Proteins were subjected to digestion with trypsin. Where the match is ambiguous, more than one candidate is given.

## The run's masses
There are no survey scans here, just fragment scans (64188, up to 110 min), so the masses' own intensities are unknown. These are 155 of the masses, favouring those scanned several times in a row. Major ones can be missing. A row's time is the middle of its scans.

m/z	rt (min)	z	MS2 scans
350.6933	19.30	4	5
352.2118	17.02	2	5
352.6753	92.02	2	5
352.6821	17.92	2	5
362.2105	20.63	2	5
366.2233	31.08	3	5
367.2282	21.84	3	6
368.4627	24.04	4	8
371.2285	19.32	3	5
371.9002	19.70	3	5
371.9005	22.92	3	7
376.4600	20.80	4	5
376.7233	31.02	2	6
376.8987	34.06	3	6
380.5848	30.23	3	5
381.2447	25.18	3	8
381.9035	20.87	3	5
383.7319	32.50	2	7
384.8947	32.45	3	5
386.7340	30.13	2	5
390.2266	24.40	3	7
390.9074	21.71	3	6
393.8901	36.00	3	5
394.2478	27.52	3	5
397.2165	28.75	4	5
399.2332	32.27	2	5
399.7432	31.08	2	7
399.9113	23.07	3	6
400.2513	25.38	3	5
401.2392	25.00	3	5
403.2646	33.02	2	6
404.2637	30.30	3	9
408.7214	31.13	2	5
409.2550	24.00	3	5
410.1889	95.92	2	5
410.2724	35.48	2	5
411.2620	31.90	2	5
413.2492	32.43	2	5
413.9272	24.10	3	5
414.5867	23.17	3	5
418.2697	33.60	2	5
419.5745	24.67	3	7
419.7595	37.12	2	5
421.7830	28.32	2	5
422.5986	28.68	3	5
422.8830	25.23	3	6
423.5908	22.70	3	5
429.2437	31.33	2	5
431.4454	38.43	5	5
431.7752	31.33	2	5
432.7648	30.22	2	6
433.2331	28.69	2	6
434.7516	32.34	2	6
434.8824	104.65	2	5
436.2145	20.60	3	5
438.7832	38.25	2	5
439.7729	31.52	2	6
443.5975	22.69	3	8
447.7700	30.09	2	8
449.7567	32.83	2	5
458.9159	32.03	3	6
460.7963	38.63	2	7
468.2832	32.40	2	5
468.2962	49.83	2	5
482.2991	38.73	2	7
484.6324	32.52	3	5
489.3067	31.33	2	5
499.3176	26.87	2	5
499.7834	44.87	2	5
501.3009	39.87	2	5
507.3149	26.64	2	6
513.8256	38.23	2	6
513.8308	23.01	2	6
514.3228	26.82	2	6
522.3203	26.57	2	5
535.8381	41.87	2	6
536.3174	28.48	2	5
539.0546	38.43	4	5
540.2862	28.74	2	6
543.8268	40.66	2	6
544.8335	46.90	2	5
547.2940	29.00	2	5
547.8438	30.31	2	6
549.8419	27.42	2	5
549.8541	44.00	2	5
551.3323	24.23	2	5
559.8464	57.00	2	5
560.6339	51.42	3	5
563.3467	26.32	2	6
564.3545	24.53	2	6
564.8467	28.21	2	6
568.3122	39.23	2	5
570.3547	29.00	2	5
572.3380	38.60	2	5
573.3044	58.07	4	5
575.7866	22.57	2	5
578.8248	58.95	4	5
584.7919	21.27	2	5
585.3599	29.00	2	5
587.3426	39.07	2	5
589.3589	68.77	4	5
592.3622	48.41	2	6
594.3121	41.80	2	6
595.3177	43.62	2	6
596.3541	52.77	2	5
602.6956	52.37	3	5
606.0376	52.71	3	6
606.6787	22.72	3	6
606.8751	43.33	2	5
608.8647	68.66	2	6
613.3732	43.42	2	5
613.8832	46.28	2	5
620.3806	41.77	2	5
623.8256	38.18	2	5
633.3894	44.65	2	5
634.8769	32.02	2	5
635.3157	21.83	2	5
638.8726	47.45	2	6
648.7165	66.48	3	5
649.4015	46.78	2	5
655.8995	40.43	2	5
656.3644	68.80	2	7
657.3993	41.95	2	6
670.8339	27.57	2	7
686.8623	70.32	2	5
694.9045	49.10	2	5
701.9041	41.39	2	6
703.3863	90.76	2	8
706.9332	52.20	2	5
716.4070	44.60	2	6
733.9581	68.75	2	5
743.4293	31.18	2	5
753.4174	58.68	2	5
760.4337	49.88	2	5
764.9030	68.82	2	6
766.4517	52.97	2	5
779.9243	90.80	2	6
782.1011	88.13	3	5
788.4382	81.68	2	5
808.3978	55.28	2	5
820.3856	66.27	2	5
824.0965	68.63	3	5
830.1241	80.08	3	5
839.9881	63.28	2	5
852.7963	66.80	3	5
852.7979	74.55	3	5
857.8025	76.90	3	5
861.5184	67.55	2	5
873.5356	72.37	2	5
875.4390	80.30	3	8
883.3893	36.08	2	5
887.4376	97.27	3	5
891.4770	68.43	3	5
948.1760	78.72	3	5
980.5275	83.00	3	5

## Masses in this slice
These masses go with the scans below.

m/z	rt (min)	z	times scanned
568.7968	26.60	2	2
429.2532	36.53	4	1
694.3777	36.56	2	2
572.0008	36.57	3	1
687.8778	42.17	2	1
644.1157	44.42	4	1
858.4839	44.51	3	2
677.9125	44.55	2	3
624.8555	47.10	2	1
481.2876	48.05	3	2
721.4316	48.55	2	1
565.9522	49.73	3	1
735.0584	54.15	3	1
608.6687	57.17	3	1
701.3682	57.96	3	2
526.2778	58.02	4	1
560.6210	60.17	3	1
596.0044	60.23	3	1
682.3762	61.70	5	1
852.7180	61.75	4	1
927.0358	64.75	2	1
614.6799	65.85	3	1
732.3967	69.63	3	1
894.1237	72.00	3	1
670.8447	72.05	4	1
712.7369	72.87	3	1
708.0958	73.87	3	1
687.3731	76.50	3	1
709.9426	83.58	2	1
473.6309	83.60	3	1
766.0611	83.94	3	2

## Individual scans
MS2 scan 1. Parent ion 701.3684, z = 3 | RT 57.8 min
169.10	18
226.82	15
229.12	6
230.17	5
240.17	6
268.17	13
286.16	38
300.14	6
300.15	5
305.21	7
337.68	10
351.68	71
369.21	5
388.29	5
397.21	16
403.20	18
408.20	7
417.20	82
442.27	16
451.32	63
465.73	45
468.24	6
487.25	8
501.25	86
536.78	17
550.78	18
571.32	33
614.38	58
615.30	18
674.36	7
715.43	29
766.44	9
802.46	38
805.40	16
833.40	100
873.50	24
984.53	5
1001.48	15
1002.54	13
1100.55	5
Peak identities: y(1) +K(tmtpro) 451.32; y(2) +Y 614.38; y(3) +T 715.43; y(4) +S 802.46; y(5) +A 873.50; y(6) +E 1002.54; b(1) +(tmtpro)-H 442.27; b(2) +E 571.32; b(2)++ 286.16; b(3)++ +M 351.68; b(4) +M 833.40; b(4)++ 417.20; b(5)++ +P 465.73; b(6) +A 1001.48; b(6)++ 501.25; b(7) +V 1100.55; b(7)++ 550.78; b(8)++ +E 615.30; y(6)-H2O 984.53; b(4)-H2O++ 408.20; a(3) 674.36; a(4) 805.40; internal PA 169.10; internal VE 229.12; internal PAV 268.17; internal MPA 300.14; internal AVE 300.15; internal PAVE 397.21; internal PAVEA 468.24; cleaved tag 305.21
First choice: (tmtpro)-HEMMPAVEASTYK(tmtpro)
Probability: 99%

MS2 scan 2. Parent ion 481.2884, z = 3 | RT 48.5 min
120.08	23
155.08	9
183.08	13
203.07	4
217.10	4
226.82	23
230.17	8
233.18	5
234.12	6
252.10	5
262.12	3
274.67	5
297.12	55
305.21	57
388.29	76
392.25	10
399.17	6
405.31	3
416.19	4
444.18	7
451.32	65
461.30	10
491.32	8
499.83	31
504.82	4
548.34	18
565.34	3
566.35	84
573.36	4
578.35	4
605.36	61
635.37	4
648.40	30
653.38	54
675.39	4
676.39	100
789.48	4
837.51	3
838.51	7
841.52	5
Peak identities: y(1) +K(tmtpro) 451.32; y(2) +D 566.35; y(3) +S 653.38; b(1) +(tmtpro)-S 392.25; b(2) +V 491.32; b(3) +G 548.34; b(4) +G 605.36; b(5) +A 676.39; b(6) +I 789.48; y(2)-H2O++ 274.67; y(3)-H2O 635.37; a(5) 648.40; internal SD 203.07; cleaved tag 305.21
First choice: (tmtpro)-SVGGAISDK(tmtpro)
Probability: 99%

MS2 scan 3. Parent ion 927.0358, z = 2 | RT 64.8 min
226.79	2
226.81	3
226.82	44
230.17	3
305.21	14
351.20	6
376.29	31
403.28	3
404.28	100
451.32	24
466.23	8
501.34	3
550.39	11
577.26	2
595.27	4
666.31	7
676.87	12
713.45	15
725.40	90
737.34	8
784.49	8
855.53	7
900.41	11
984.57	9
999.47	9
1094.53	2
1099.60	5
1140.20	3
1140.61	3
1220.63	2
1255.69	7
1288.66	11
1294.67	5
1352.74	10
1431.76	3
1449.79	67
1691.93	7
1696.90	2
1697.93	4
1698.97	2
Peak identities: y(1) +K(tmtpro) 451.32; y(2) +V 550.39; y(3) +Y 713.45; y(4) +A 784.49; y(5) +A 855.53; y(6) +E 984.57; y(7) +D 1099.60; y(9) +GV 1255.69; y(10) +P 1352.74; y(10)++ 676.87; y(11) +P 1449.79; y(11)++ 725.40; b(1) +(tmtpro)-V 404.28; b(2) +P 501.34; b(9) 1140.61; a(1) 376.29; internal PPGV 351.20; internal PPGVD 466.23; internal PPGVDE 595.27; cleaved tag 305.21
First choice: (tmtpro)-VPPGVDEAAYVK(tmtpro)
Probability: 99%

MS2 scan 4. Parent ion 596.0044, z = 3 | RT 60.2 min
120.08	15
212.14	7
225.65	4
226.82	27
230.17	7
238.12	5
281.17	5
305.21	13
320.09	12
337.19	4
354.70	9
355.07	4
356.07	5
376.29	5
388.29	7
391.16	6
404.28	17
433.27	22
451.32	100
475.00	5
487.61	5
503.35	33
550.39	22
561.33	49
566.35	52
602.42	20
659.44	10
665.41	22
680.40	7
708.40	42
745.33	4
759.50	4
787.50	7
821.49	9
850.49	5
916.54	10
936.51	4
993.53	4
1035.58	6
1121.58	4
Peak identities: y(1) +K(tmtpro) 451.32; y(2) +D 566.35; y(3) +V 665.41; y(5) +GQ 850.49; b(1) +(tmtpro)-Q 433.27; b(2) +Q 561.33; b(3) +F 708.40; b(4) +L 821.49; b(5) +N(deam) 936.51; b(6) +G 993.53; b(7) +Q 1121.58; a(3) 680.40; F immonium 120.08; cleaved tag 305.21
First choice: (tmtpro)-QQFLN(deam)GQVDK(tmtpro)
Probability: 99%

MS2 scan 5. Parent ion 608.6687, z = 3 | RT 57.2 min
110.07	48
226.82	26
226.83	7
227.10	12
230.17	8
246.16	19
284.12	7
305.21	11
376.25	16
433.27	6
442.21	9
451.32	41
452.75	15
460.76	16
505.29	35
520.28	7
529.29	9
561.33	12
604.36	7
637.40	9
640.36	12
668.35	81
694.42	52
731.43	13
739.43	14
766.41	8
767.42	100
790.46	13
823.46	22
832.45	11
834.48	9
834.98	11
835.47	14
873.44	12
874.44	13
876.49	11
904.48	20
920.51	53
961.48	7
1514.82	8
Peak identities: y(1) +K(tmtpro) 451.32; y(2) +W 637.40; y(3) +G 694.42; y(4) +E 823.46; y(5) +P 920.51; y(5)++ 460.76; y(6)++ +H 529.29; b(1) +(tmtpro)-A 376.25; b(2) +E 505.29; b(3) +Y 668.35; b(4) +V 767.42; b(5) +H 904.48; b(5)++ 452.75; y(6)-H2O++ 520.28; a(3) 640.36; a(4) 739.43; a(5) 876.49; internal PE 227.10; internal PEG 284.12; H immonium 110.07; cleaved tag 305.21
First choice: (tmtpro)-AEYVHPEGWK(tmtpro)
Probability: 99%

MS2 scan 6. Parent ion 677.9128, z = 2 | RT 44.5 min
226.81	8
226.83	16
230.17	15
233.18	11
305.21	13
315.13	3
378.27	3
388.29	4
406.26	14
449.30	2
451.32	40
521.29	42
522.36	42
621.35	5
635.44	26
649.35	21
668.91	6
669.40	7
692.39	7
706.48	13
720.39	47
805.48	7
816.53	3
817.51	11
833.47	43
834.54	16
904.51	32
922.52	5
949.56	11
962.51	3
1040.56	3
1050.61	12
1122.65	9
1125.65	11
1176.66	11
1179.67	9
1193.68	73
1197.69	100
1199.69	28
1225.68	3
Peak identities: y(1) +K(tmtpro) 451.32; y(2) +A 522.36; y(3) +L 635.44; y(4) +A 706.48; y(5) +Q 834.54; y(6) +D 949.56; b(1) +(tmtpro)-T 406.26; b(2) +D 521.29; b(3) +Q 649.35; b(4) +A 720.39; b(5) +L 833.47; b(6) +A 904.51; y(5)-NH3 817.51; a(1) 378.27; a(3) 621.35; a(4) 692.39; a(5) 805.48; precursor-H2O++ 668.91; precursor-NH3++ 669.40; internal DQA 315.13; cleaved tag 305.21
First choice: (tmtpro)-TDQALAK(tmtpro)
Probability: 99%

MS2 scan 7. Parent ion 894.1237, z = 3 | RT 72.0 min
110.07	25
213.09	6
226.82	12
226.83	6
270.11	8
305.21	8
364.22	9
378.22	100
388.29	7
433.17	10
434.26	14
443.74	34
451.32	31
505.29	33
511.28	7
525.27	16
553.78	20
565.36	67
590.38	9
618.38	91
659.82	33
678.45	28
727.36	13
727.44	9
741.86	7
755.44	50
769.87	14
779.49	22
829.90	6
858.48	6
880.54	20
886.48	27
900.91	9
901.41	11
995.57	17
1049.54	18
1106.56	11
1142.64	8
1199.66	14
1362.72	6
Peak identities: y(1) +K(tmtpro) 451.32; y(2) +N 565.36; y(3) +I 678.45; y(4) +T 779.49; y(5) +T 880.54; y(6) +D 995.57; y(7) +F 1142.64; y(8) +G 1199.66; y(9) +Y 1362.72; b(1) +(tmtpro)-E 434.26; b(2) +A 505.29; b(3) +I 618.38; b(4) +H 755.44; b(4)++ 378.22; b(5) +M 886.48; b(5)++ 443.74; b(6) +Y 1049.54; b(6)++ 525.27; b(7) +G 1106.56; b(7)++ 553.78; b(9)++ +PD 659.82; b(11)++ +YG 769.87; b(13)++ +FD 900.91; a(3) 590.38; a(4) 727.44; a(5) 858.48; internal PD 213.09; internal GPD 270.11; internal YGPD 433.17; H immonium 110.07; cleaved tag 305.21; b(13)++ isotope 901.41
First choice: (tmtpro)-EAIHMYGPDYGFDTTINK(tmtpro)
Probability: 99%

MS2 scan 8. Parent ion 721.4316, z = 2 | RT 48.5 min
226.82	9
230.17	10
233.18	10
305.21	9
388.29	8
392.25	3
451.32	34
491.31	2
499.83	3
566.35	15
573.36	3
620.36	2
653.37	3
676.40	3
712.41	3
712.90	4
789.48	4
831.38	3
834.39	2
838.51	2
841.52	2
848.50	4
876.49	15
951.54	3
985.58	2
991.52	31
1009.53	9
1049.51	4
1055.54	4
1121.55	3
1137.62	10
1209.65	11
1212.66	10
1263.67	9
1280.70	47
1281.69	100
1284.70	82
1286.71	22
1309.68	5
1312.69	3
The same neutral mass as scan 2, at another charge and at about the same time. Shared peaks include that scan's b(1), b(2), b(5), b(6), y(1), y(2) and y(3).
Peak identities: y(1) +K(tmtpro) 451.32; y(2) +D 566.35; y(3) +S 653.37; y(7) 951.54; b(1) +(tmtpro)-S 392.25; b(2) +V 491.31; b(5) +GGA 676.40; b(6) +I 789.48; cleaved tag 305.21
First choice: (tmtpro)-SVGGAISDK(tmtpro)
Probability: 90%

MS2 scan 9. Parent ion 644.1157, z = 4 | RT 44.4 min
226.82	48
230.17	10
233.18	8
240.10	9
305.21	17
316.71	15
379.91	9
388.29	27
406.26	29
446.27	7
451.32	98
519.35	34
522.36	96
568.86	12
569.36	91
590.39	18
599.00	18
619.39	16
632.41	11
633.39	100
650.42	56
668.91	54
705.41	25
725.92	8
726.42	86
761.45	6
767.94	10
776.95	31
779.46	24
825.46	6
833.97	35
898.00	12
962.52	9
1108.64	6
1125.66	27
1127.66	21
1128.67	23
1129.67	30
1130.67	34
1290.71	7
Peak identities: y(1) +K(tmtpro) 451.32; y(2) +A 522.36; y(3) +Q 650.42; y(4) +E 779.46; b(1) +(tmtpro)-T 406.26; b(2) +I 519.35; b(3) +A 590.39; b(4) +D 705.41; b(5)++ +K(tmtpro) 569.36; b(6)++ +Q 633.39; b(7)++ +A 668.91; b(8)++ +D 726.42; b(9)++ +T 776.95; b(10)++ +N 833.97; b(11)++ +Q 898.00; b(12)++ +E 962.52; y(3)-H2O 632.41; y(4)-H2O 761.45; b(9)-H2O++ 767.94; cleaved tag 305.21
First choice: (tmtpro)-TIADK(tmtpro)QADTNQEQAK(tmtpro)
Probability: 99%

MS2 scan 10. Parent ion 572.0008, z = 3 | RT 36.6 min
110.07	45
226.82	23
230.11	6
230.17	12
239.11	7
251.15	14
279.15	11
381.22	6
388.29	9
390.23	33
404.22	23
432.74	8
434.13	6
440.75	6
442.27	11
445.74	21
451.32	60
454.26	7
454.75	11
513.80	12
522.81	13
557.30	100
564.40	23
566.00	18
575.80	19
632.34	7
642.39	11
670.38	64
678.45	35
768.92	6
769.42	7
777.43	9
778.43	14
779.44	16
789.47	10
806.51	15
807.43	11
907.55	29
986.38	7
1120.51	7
Peak identities: y(1) +K(tmtpro) 451.32; y(2) +I 564.40; y(3) +N 678.45; y(4) +Q 806.51; y(5) +T 907.55; y(6)++ +H 522.81; b(1) +(tmtpro)-H 442.27; b(2) +D 557.30; b(2)++ 279.15; b(3) +L 670.38; b(4)++ +H 404.22; b(5)++ +T 454.75; b(7)++ +QN 575.80; b(8)++ +I 632.34; y(4)-NH3 789.47; y(6)-H2O++ 513.80; b(5)-H2O++ 445.74; a(3) 642.39; precursor-H2O+++ 566.00; internal TQ 230.11; internal HT 239.11; internal LH 251.15; H immonium 110.07
First choice: (tmtpro)-HDLHTQNIK(tmtpro)
Probability: 99%

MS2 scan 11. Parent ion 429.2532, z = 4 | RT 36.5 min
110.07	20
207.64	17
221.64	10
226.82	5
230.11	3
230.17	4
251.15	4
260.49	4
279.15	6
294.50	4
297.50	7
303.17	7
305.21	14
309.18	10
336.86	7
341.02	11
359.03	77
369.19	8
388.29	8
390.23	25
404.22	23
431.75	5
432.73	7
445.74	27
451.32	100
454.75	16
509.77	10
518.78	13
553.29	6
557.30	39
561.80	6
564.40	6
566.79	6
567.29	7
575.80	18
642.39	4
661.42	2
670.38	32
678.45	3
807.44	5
The same neutral mass as scan 10, in a different charge state and at about the same time. Shared peaks include that scan's b(2)++, b(3), b(4)++, b(5)++, b(7)++, y(1), y(2) and y(3).
Peak identities: y(1) +K(tmtpro) 451.32; y(2) +I 564.40; y(3) +N 678.45; b(1)++ +(tmtpro)-H 221.64; b(2) +D 557.30; b(2)++ 279.15; b(3) +L 670.38; b(4) +H 807.44; b(4)++ 404.22; b(5)++ +T 454.75; b(6)++ +Q 518.78; b(7)++ +N 575.80; y(3)-NH3 661.42; b(5)-H2O++ 445.74; b(6)-H2O++ 509.77; b(7)-H2O++ 566.79; b(7)-NH3++ 567.29; a(3) 642.39; internal TQ 230.11; internal LH 251.15; H immonium 110.07; cleaved tag 305.21
First choice: (tmtpro)-HDLHTQNIK(tmtpro)
Probability: 99%

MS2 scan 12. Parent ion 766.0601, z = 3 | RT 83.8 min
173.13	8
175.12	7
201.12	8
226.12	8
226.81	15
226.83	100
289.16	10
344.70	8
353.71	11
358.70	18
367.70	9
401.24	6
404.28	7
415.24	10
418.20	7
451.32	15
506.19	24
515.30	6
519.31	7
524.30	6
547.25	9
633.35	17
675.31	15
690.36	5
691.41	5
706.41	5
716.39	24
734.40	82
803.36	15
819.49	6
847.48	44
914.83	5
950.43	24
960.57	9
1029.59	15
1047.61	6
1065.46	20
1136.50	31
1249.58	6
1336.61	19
Peak identities: y(1) +R 175.12; y(2) +N 289.16; y(3) +E 418.20; y(4) +E 547.25; y(5) +Q 675.31; y(6) +Q 803.36; y(7) +F 950.43; y(8) +D 1065.46; y(9) +A 1136.50; y(10) +L 1249.58; y(11) +S 1336.61; b(1) +(tmtpro)-V 404.28; b(2) +N(deam) 519.31; b(3) +N 633.35; b(4) +T 734.40; b(5) +L 847.48; b(6) +I 960.57; b(4)-H2O 716.39; b(7)-H2O 1029.59; a(4) 706.41; a(5) 819.49; internal IS-CO 173.13; internal IS 201.12
First choice: (tmtpro)-VN(deam)NTLISLADFQQEENR
Probability: 95%

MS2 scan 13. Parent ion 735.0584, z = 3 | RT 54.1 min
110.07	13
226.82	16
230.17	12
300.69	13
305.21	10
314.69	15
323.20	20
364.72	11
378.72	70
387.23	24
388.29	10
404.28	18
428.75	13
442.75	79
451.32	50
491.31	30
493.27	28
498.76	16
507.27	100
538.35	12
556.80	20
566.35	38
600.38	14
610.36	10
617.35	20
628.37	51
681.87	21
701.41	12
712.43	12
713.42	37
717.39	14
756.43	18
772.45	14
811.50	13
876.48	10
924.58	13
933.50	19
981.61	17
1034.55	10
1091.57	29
Peak identities: y(1) +K(tmtpro) 451.32; y(2) +D 566.35; y(3) +F 713.42; y(4) +Y 876.48; y(5) +G 933.50; y(6) +T 1034.55; y(7) +G 1091.57; b(1) +(tmtpro)-V 404.28; b(2) +S 491.31; b(3) +H 628.37; b(3)++ 314.69; b(4) +Q 756.43; b(4)++ 378.72; b(5)++ +Q 442.75; b(6)++ +E 507.27; b(7)++ +V 556.80; b(3)-H2O 610.36; b(6)-NH3++ 498.76; a(3) 600.38; H immonium 110.07; cleaved tag 305.21
First choice: (tmtpro)-VSHQQEVGTGYFDK(tmtpro)
Probability: 99%

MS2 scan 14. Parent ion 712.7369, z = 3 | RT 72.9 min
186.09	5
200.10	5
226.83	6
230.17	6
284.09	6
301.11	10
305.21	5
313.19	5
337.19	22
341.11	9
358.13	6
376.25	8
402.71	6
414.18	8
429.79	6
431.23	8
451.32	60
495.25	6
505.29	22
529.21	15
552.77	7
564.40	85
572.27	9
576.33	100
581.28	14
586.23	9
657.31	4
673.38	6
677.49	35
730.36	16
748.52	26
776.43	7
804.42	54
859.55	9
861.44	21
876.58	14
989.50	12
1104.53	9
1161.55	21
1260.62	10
Peak identities: y(1) +K(tmtpro) 451.32; y(2) +L 564.40; y(3) +I 677.49; y(4) +A 748.52; y(5) +Q 876.58; b(1) +(tmtpro)-A 376.25; b(2) +E 505.29; b(3) +A 576.33; b(4) +P 673.38; b(5) +M 804.42; b(6) +G 861.44; b(7) +Q 989.50; b(8) +D 1104.53; b(9) +G 1161.55; b(10) +V 1260.62; y(5)-NH3 859.55; a(5) 776.43; internal GQ 186.09; internal QA 200.10; internal GQD 301.11; internal QAI 313.19; internal GQDG 358.13; internal PMGQ 414.18; internal PMGQD 529.21; internal PMGQDG 586.23; cleaved tag 305.21
First choice: (tmtpro)-AEAPMGQDGVQAILK(tmtpro)
Probability: 99%

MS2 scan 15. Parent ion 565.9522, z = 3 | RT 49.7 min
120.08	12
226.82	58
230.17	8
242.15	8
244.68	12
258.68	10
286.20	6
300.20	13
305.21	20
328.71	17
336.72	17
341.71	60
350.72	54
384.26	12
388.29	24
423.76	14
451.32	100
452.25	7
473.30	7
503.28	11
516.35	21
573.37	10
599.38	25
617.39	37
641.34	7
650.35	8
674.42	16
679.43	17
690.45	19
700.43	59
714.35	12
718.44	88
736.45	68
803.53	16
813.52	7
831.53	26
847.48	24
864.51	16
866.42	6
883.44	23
Peak identities: y(5) 641.34; y(8) +GNA 883.44; b(1) +(tmtpro)-M(ox) 452.25; b(3) +DF 714.35; y(8)-NH3 866.42; b(2)-CH4SO 503.28; b(3)-CH4SO 650.35; F immonium 120.08; cleaved tag 305.21
First choice: (tmtpro)-M(ox)DFVGNASHELR
Probability: 90%

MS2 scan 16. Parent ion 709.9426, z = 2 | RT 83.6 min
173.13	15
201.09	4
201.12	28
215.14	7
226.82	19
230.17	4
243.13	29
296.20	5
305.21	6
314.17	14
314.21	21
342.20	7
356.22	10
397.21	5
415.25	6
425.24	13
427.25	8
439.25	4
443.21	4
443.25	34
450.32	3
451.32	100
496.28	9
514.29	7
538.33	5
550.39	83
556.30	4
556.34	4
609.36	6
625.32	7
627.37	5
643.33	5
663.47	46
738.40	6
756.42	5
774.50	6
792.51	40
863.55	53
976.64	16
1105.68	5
Peak identities: y(1) +K(tmtpro) 451.32; y(2) +V 550.39; y(3) +L 663.47; y(4) +E 792.51; y(5) +A 863.55; y(6) +I 976.64; y(7) +E 1105.68; b(2) +TV 201.12; b(3) +L 314.21; b(4) +E 443.25; b(5) +I 556.34; b(6) +A 627.37; b(7) +E 756.42; y(4)-H2O 774.50; b(3)-H2O 296.20; b(4)-H2O 425.24; b(5)-H2O 538.33; b(6)-H2O 609.36; b(7)-H2O 738.40; a(2) 173.13; a(4) 415.25; internal AE 201.09; internal LE-CO 215.14; internal LE 243.13; internal EIA 314.17; internal VLE 342.20; internal LEI 356.22; internal LEIA 427.25; internal EIAE 443.21; cleaved tag 305.21
First choice: TVLEIAELVK(tmtpro)
Probability: 99%

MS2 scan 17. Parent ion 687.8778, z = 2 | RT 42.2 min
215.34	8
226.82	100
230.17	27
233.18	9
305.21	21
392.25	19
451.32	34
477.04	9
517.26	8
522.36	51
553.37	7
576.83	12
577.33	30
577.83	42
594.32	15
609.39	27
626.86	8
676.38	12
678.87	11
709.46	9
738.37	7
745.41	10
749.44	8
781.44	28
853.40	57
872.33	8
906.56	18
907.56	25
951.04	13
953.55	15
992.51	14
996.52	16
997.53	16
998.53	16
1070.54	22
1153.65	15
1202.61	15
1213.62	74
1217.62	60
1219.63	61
Peak identities: y(1) +K(tmtpro) 451.32; y(2) +A 522.36; y(5) +GSD 781.44; b(1) +(tmtpro)-S 392.25; b(2) +W(ox) 594.32; b(4) +GS 738.37; b(5) +D 853.40; precursor-H2O++ 678.87; cleaved tag 305.21
First choice: (tmtpro)-SW(ox)GSDAK(tmtpro)
Probability: 90%

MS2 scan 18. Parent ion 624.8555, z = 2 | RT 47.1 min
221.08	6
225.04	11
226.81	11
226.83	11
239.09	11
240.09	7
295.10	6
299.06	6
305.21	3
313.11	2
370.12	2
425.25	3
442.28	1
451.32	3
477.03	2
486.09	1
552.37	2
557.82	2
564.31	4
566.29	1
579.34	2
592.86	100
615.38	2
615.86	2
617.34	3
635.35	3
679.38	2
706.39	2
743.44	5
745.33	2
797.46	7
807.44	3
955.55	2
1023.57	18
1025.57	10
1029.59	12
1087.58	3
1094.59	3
Peak identities: y(4) 442.28; y(8) 797.46; b(3) +(tmtpro)-M(ox)GG 566.29; b(4) +L 679.38; b(5) +Q 807.44; y(4)-NH3 425.25; b(4)-CH4SO 615.38; b(5)-CH4SO 743.44; precursor-CH4SO++ 592.86; precursor-H2O++ 615.86; cleaved tag 305.21
First choice: (tmtpro)-M(ox)GGLQPLGR
Probability: 90%

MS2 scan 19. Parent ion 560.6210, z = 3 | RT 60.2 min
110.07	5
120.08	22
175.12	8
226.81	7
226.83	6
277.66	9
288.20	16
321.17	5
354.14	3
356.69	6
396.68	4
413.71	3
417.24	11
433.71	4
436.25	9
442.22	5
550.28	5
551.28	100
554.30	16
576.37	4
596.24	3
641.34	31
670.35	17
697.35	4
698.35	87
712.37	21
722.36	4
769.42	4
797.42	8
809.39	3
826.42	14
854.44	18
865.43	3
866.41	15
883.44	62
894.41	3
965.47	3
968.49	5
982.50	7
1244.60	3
Against scan 15, this peptide measures about 15.99 Da lighter. The peaks in common include scan 15's y(5) and y(8). Shifted by that mass: scan 15's b(1) to 436.25, b(3) to 698.35.
Peak identities: y(1) +R 175.12; y(2) +L 288.20; y(3) +E 417.24; y(4) +H 554.30; y(4)++ 277.66; y(5) +S 641.34; y(5)++ 321.17; y(6) +A 712.37; y(6)++ 356.69; y(7) +N 826.42; y(7)++ 413.71; y(8) +G 883.44; y(8)++ 442.22; y(9) +V 982.50; y(11) +DF 1244.60; b(1) +(tmtpro)-M 436.25; b(2) +D 551.28; b(3) +F 698.35; b(4) +V 797.42; b(5) +G 854.44; b(6) +N 968.49; y(7)-NH3 809.39; y(8)-H2O 865.43; y(8)-NH3 866.41; y(8)-NH3++ 433.71; y(9)-NH3 965.47; a(3) 670.35; a(4) 769.42; internal SHE 354.14; H immonium 110.07; F immonium 120.08
First choice: (tmtpro)-MDFVGNASHELR
Probability: 99%

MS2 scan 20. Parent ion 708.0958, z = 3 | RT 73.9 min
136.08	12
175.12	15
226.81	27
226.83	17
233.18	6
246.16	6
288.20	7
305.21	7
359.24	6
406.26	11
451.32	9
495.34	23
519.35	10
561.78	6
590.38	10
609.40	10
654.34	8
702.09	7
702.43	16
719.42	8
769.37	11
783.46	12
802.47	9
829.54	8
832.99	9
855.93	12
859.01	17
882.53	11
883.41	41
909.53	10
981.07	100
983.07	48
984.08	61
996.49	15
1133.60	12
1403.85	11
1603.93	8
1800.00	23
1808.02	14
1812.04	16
Peak identities: y(1) +R 175.12; y(2) +A 246.16; y(3) +L 359.24; y(6)++ +K(tmtpro)VV 495.34; y(8)++ +LD 609.40; y(10) +GE 1403.85; y(10)++ 702.43; y(12) +AE 1603.93; y(12)++ 802.47; y(13)++ +I 859.01; b(1) +(tmtpro)-T 406.26; b(2) +I 519.35; b(3) +A 590.38; b(4) +E 719.42; b(8) 1133.60; b(9)++ +K(tmtpro) 783.46; b(10)++ +V 832.99; b(11)++ +V 882.53; precursor-H2O+++ 702.09; cleaved tag 305.21
First choice: (tmtpro)-TIAEGELDK(tmtpro)VVLAR
Probability: 99%

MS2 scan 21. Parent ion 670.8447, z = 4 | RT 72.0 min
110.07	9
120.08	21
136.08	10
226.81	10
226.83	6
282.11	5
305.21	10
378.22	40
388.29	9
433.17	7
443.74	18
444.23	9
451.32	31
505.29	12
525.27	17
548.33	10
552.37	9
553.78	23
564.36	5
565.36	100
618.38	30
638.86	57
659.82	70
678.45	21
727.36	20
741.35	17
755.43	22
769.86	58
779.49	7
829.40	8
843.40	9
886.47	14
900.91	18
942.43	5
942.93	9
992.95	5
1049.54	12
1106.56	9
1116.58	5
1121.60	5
Same neutral mass as scan 7, at another charge and at about the same time. The peaks in common include that scan's b(7)++, b(9)++, b(11)++, b(13)++, y(1), y(2), y(3) and y(4).
Peak identities: y(1) +K(tmtpro) 451.32; y(2) +N 565.36; y(3) +I 678.45; y(4) +T 779.49; b(2) +(tmtpro)-EA 505.29; b(3) +I 618.38; b(4) +H 755.43; b(4)++ 378.22; b(5) +M 886.47; b(5)++ 443.74; b(6) +Y 1049.54; b(6)++ 525.27; b(7) +G 1106.56; b(7)++ 553.78; b(9)++ +PD 659.82; b(10)++ +Y 741.35; b(11)++ +G 769.86; b(12)++ +F 843.40; b(13)++ +D 900.91; y(2)-NH3 548.33; b(14)-H2O++ 942.43; b(15)-H2O++ 992.95; internal YGPD 433.17; H immonium 110.07; F immonium 120.08; Y immonium 136.08; cleaved tag 305.21; b(14)-H2O++ isotope 942.93
First choice: (tmtpro)-EAIHMYGPDYGFDTTINK(tmtpro)
Probability: 99%

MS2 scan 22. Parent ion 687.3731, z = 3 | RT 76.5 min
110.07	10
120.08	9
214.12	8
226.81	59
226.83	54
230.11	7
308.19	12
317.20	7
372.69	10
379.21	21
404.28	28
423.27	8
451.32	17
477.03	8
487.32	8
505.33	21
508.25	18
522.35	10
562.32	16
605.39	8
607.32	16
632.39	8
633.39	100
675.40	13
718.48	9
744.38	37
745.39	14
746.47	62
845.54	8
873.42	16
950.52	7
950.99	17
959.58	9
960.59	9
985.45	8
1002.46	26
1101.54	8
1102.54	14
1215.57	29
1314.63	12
Peak identities: y(3) +GFR 379.21; y(4) +E 508.25; y(5) +V 607.32; y(6) +H 744.38; y(6)++ 372.69; y(7) +E 873.42; y(8) +E 1002.46; y(10) +NV 1215.57; y(11) +V 1314.63; b(1) +(tmtpro)-V 404.28; b(2) +T 505.33; b(3) +Q 633.39; b(4) +L 746.47; b(5) +V 845.54; b(6) +N 959.58; b(2)-H2O 487.32; a(3) 605.39; a(4) 718.48; internal VN 214.12; internal TQ 230.11; H immonium 110.07; F immonium 120.08; b(6) isotope 960.59
First choice: (tmtpro)-VTQLVNVEEHVEGFR
Probability: 99%

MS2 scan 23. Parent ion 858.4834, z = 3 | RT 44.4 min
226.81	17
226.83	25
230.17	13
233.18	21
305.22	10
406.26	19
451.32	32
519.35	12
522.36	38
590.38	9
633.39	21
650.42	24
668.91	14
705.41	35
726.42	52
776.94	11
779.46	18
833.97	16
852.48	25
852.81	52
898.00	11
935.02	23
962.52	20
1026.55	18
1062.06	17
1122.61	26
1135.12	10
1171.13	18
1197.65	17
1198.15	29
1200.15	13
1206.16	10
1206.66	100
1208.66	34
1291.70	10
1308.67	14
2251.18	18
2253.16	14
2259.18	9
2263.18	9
Same neutral mass as scan 9, at another charge and at about the same time. The peaks in common include scan 9's b(9)++, b(10)++, b(11)++, b(12)++, y(1), y(2), y(3) and y(4).
Peak identities: y(1) +K(tmtpro) 451.32; y(2) +A 522.36; y(3) +Q 650.42; y(4) +E 779.46; y(7) +TNQ 1122.61; y(9) +AD 1308.67; y(11)++ +K(tmtpro)Q 935.02; b(1) +(tmtpro)-T 406.26; b(2) +I 519.35; b(3) +A 590.38; b(4) +D 705.41; b(6)++ +K(tmtpro)Q 633.39; b(7)++ +A 668.91; b(8)++ +D 726.42; b(9)++ +T 776.94; b(10)++ +N 833.97; b(11)++ +Q 898.00; b(12)++ +E 962.52; b(13)++ +Q 1026.55; b(14)++ +A 1062.06; precursor-H2O+++ 852.48; precursor-NH3+++ 852.81; cleaved tag 305.22
First choice: (tmtpro)-TIADK(tmtpro)QADTNQEQAK(tmtpro)
Probability: 99%

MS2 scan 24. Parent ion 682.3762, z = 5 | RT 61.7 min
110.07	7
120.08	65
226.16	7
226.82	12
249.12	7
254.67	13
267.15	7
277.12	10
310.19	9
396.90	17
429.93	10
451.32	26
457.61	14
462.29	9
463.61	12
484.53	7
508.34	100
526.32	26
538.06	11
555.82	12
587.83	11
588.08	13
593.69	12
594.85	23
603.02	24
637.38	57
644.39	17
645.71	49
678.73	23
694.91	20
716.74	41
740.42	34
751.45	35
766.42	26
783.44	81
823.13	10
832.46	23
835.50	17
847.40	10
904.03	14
Peak identities: y(1) +K(tmtpro) 451.32; y(1)++ 226.16; y(2) +G 508.34; y(2)++ 254.67; y(3) +E 637.38; y(4) +E 766.42; b(3)++ +(tmtpro)-GK(tmtpro)E 462.29; b(4)++ +Q 526.32; b(5)++ +H 594.85; b(5)+++ 396.90; b(6)++ +V 644.39; b(6)+++ 429.93; b(7)++ +T 694.91; b(7)+++ 463.61; b(8)++ +I 751.45; b(10)++ +PA 835.50; b(11)++ +H 904.03; b(11)+++ 603.02; b(12)+++ +Q 645.71; b(13)+++ +V 678.73; b(14)+++ +N 716.74; b(15)+++ +A 740.42; b(16)+++ +E 783.44; b(17)+++ +F 832.46; y(3)-H2O++ 310.19; internal EF-CO 249.12; internal EF 277.12; H immonium 110.07; F immonium 120.08
First choice: (tmtpro)-GK(tmtpro)EQHVTIPAHQVNAEFFEEGK(tmtpro)
Probability: 99%

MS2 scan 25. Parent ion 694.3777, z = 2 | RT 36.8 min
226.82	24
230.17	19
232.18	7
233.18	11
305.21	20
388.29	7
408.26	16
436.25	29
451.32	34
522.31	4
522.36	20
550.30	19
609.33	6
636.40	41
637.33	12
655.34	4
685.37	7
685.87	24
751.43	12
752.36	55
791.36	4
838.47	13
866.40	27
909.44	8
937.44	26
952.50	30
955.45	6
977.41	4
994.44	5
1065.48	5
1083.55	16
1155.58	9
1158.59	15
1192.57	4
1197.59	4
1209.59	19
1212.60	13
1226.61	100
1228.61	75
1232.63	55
Peak identities: y(1) +K(tmtpro) 451.32; y(2) +A 522.36; y(3) +N 636.40; y(4) +D 751.43; y(5) +S 838.47; y(6) +N 952.50; b(1) +(tmtpro)-M 436.25; b(2) +N 550.30; b(3) +S 637.33; b(4) +D 752.36; b(5) +N 866.40; b(6) +A 937.44; a(1) 408.26; a(2) 522.31; a(3) 609.33; a(6) 909.44; precursor-H2O++ 685.37; precursor-NH3++ 685.87; cleaved tag 305.21
First choice: (tmtpro)-MNSDNAK(tmtpro)
Probability: 99%

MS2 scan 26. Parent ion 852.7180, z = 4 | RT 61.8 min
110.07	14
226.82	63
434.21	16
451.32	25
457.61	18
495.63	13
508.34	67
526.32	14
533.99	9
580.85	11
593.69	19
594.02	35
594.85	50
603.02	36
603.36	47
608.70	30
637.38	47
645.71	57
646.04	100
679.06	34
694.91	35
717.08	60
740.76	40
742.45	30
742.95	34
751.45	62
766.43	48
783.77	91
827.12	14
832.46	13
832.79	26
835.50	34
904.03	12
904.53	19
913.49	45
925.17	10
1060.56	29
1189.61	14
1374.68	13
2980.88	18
The same neutral mass as scan 24, in a different charge state and at about the same time. Recurring here: that scan's b(11)++, b(11)+++, b(12)+++, b(17)+++, y(1), y(2), y(3) and y(4).
Peak identities: y(1) +K(tmtpro) 451.32; y(2) +G 508.34; y(3) +E 637.38; y(4) +E 766.43; y(5) +F 913.49; y(6) +F 1060.56; y(7) +E 1189.61; y(9) +NA 1374.68; b(4)++ 526.32; b(5)++ +H 594.85; b(7)++ +VT 694.91; b(8)++ +I 751.45; b(10)++ +PA 835.50; b(11)++ +H 904.03; b(11)+++ 603.02; b(12)+++ +Q 645.71; b(17)+++ 832.46; b(8)-H2O++ 742.45; internal PAHQ 434.21; H immonium 110.07; b(11)+++ isotope 603.36; b(12)+++ isotope 646.04; b(8)-H2O++ isotope 742.95; b(17)+++ isotope 832.79; b(11)++ isotope 904.53
First choice: (tmtpro)-GK(tmtpro)EQHVTIPAHQVNAEFFEEGK(tmtpro)
Probability: 99%

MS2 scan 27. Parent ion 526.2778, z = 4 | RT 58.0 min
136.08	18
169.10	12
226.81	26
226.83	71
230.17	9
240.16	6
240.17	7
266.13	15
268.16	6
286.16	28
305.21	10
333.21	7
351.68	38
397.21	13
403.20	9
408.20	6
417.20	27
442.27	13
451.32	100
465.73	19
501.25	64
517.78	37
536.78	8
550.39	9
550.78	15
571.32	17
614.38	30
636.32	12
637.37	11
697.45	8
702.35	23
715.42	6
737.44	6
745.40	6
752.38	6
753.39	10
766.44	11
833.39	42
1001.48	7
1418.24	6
Same neutral mass as scan 1, at another charge and at about the same time. The peaks in common include scan 1's b(4)++, b(5)++, b(6), b(6)++, b(7)++, y(1), y(2) and y(3).
Peak identities: y(1) +K(tmtpro) 451.32; y(2) +Y 614.38; y(3) +T 715.42; b(1) +(tmtpro)-H 442.27; b(2) +E 571.32; b(2)++ 286.16; b(3) +M 702.35; b(3)++ 351.68; b(4) +M 833.39; b(4)++ 417.20; b(5)++ +P 465.73; b(6) +A 1001.48; b(6)++ 501.25; b(7)++ +V 550.78; b(4)-H2O++ 408.20; internal PA 169.10; internal PAV 268.16; internal PAVE 397.21; Y immonium 136.08; cleaved tag 305.21
First choice: (tmtpro)-HEMMPAVEASTYK(tmtpro)
Probability: 99%

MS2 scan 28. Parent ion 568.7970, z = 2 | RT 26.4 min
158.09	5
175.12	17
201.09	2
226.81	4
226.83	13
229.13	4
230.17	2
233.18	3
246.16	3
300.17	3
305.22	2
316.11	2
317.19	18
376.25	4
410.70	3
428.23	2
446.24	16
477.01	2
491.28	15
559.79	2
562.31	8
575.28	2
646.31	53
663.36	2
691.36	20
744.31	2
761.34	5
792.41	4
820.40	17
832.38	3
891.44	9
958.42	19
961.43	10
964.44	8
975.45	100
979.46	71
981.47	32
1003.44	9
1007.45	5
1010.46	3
Peak identities: y(1) +R 175.12; y(2) +A 246.16; y(3) +A 317.19; y(4) +E 446.24; y(5) +E 575.28; y(6) +A 646.31; y(7) +D 761.34; b(1) +(tmtpro)-A 376.25; b(2) +D 491.28; b(3) +A 562.31; b(4) +E 691.36; b(5) +E 820.40; b(6) +A 891.44; y(1)-NH3 158.09; y(2)-NH3 229.13; y(3)-NH3 300.17; y(4)-H2O 428.23; y(7)-NH3 744.31; a(4) 663.36; a(5) 792.41; precursor-H2O++ 559.79; internal AE 201.09; internal DAE 316.11; cleaved tag 305.22
First choice: (tmtpro)-ADAEEAAR
Probability: 99%

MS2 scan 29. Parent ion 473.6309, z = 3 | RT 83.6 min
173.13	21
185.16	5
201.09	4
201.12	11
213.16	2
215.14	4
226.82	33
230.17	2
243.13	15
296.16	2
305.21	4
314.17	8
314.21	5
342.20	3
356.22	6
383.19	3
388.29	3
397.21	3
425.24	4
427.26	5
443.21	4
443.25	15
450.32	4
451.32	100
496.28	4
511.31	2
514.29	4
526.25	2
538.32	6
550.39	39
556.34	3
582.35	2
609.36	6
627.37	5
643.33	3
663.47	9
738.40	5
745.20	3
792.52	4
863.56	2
The same neutral mass as scan 16, in a different charge state and at about the same time. The peaks in common include scan 16's b(4), b(5), b(6), y(1), y(2), y(3), y(4) and y(5).
Peak identities: y(1) +K(tmtpro) 451.32; y(2) +V 550.39; y(3) +L 663.47; y(4) +E 792.52; y(5) +A 863.56; b(2) +TV 201.12; b(3) +L 314.21; b(4) +E 443.25; b(5) +I 556.34; b(6) +A 627.37; b(4)-H2O 425.24; b(5)-H2O 538.32; b(6)-H2O 609.36; b(7)-H2O 738.40; a(2) 173.13; internal VL-CO 185.16; internal AE 201.09; internal VL 213.16; internal LE-CO 215.14; internal LE 243.13; internal EIA-H2O 296.16; internal EIA 314.17; internal VLE 342.20; internal LEI 356.22; internal LEIA 427.26; internal EIAE 443.21; cleaved tag 305.21
First choice: TVLEIAELVK(tmtpro)
Probability: 99%

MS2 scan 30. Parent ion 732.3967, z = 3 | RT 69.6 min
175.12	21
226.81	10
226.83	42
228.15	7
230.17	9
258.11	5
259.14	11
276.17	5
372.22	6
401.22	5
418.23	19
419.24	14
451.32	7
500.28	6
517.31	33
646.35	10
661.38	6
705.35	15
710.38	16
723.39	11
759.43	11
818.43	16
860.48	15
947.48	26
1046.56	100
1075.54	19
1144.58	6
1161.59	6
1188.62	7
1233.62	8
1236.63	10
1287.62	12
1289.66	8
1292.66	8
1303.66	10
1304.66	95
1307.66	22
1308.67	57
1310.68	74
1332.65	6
Peak identities: no ion series assigned
First choice: none found

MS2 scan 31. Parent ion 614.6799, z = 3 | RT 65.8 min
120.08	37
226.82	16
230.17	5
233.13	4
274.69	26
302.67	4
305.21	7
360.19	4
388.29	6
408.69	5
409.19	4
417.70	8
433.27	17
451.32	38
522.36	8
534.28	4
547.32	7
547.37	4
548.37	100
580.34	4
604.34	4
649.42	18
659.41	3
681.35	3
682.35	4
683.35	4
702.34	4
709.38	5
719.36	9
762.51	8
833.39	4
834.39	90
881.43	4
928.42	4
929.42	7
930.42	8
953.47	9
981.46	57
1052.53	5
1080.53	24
Peak identities: y(1) +K(tmtpro) 451.32; y(2) +P 548.37; y(2)++ 274.69; y(3) +T 649.42; y(4) +L 762.51; b(1) +(tmtpro)-Q 433.27; b(2) +N 547.32; b(3) +G 604.34; b(4) +D 719.36; b(5) +D 834.39; b(6) +F 981.46; b(7) +V 1080.53; b(4)-NH3 702.34; a(6) 953.47; a(7) 1052.53; F immonium 120.08; cleaved tag 305.21
First choice: (tmtpro)-QNGDDFVLTPK(tmtpro)
Probability: 99%

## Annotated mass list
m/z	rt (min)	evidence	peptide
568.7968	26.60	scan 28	(tmtpro)-ADAEEAAR
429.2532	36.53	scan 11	(tmtpro)-HDLHTQNIK(tmtpro)
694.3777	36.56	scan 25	(tmtpro)-MNSDNAK(tmtpro)
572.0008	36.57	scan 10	(tmtpro)-HDLHTQNIK(tmtpro)
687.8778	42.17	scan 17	(tmtpro)-SW(ox)GSDAK(tmtpro)
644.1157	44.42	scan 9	(tmtpro)-TIADK(tmtpro)QADTNQEQAK(tmtpro)
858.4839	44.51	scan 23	(tmtpro)-TIADK(tmtpro)QADTNQEQAK(tmtpro)
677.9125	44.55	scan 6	(tmtpro)-TDQALAK(tmtpro)
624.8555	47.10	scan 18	(tmtpro)-M(ox)GGLQPLGR
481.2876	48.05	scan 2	(tmtpro)-SVGGAISDK(tmtpro)
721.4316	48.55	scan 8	(tmtpro)-SVGGAISDK(tmtpro)
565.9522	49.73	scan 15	(tmtpro)-M(ox)DFVGNASHELR
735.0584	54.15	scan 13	(tmtpro)-VSHQQEVGTGYFDK(tmtpro)
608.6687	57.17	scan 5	(tmtpro)-AEYVHPEGWK(tmtpro)
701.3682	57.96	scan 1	(tmtpro)-HEMMPAVEASTYK(tmtpro)
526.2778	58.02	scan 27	(tmtpro)-HEMMPAVEASTYK(tmtpro)
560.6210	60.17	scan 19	(tmtpro)-MDFVGNASHELR
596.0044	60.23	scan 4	(tmtpro)-QQFLN(deam)GQVDK(tmtpro)
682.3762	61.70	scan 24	(tmtpro)-GK(tmtpro)EQHVTIPAHQVNAEFFEEGK(tmtpro)
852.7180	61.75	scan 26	(tmtpro)-GK(tmtpro)EQHVTIPAHQVNAEFFEEGK(tmtpro)
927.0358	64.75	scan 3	(tmtpro)-VPPGVDEAAYVK(tmtpro)
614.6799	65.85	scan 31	(tmtpro)-QNGDDFVLTPK(tmtpro)
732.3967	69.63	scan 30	not assigned
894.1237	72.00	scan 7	(tmtpro)-EAIHMYGPDYGFDTTINK(tmtpro)
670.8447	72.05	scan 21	(tmtpro)-EAIHMYGPDYGFDTTINK(tmtpro)
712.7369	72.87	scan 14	(tmtpro)-AEAPMGQDGVQAILK(tmtpro)
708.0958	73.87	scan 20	(tmtpro)-TIAEGELDK(tmtpro)VVLAR
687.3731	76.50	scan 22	(tmtpro)-VTQLVNVEEHVEGFR
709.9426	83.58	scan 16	TVLEIAELVK(tmtpro)
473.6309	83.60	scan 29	TVLEIAELVK(tmtpro)
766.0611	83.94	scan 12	(tmtpro)-VN(deam)NTLISLADFQQEENR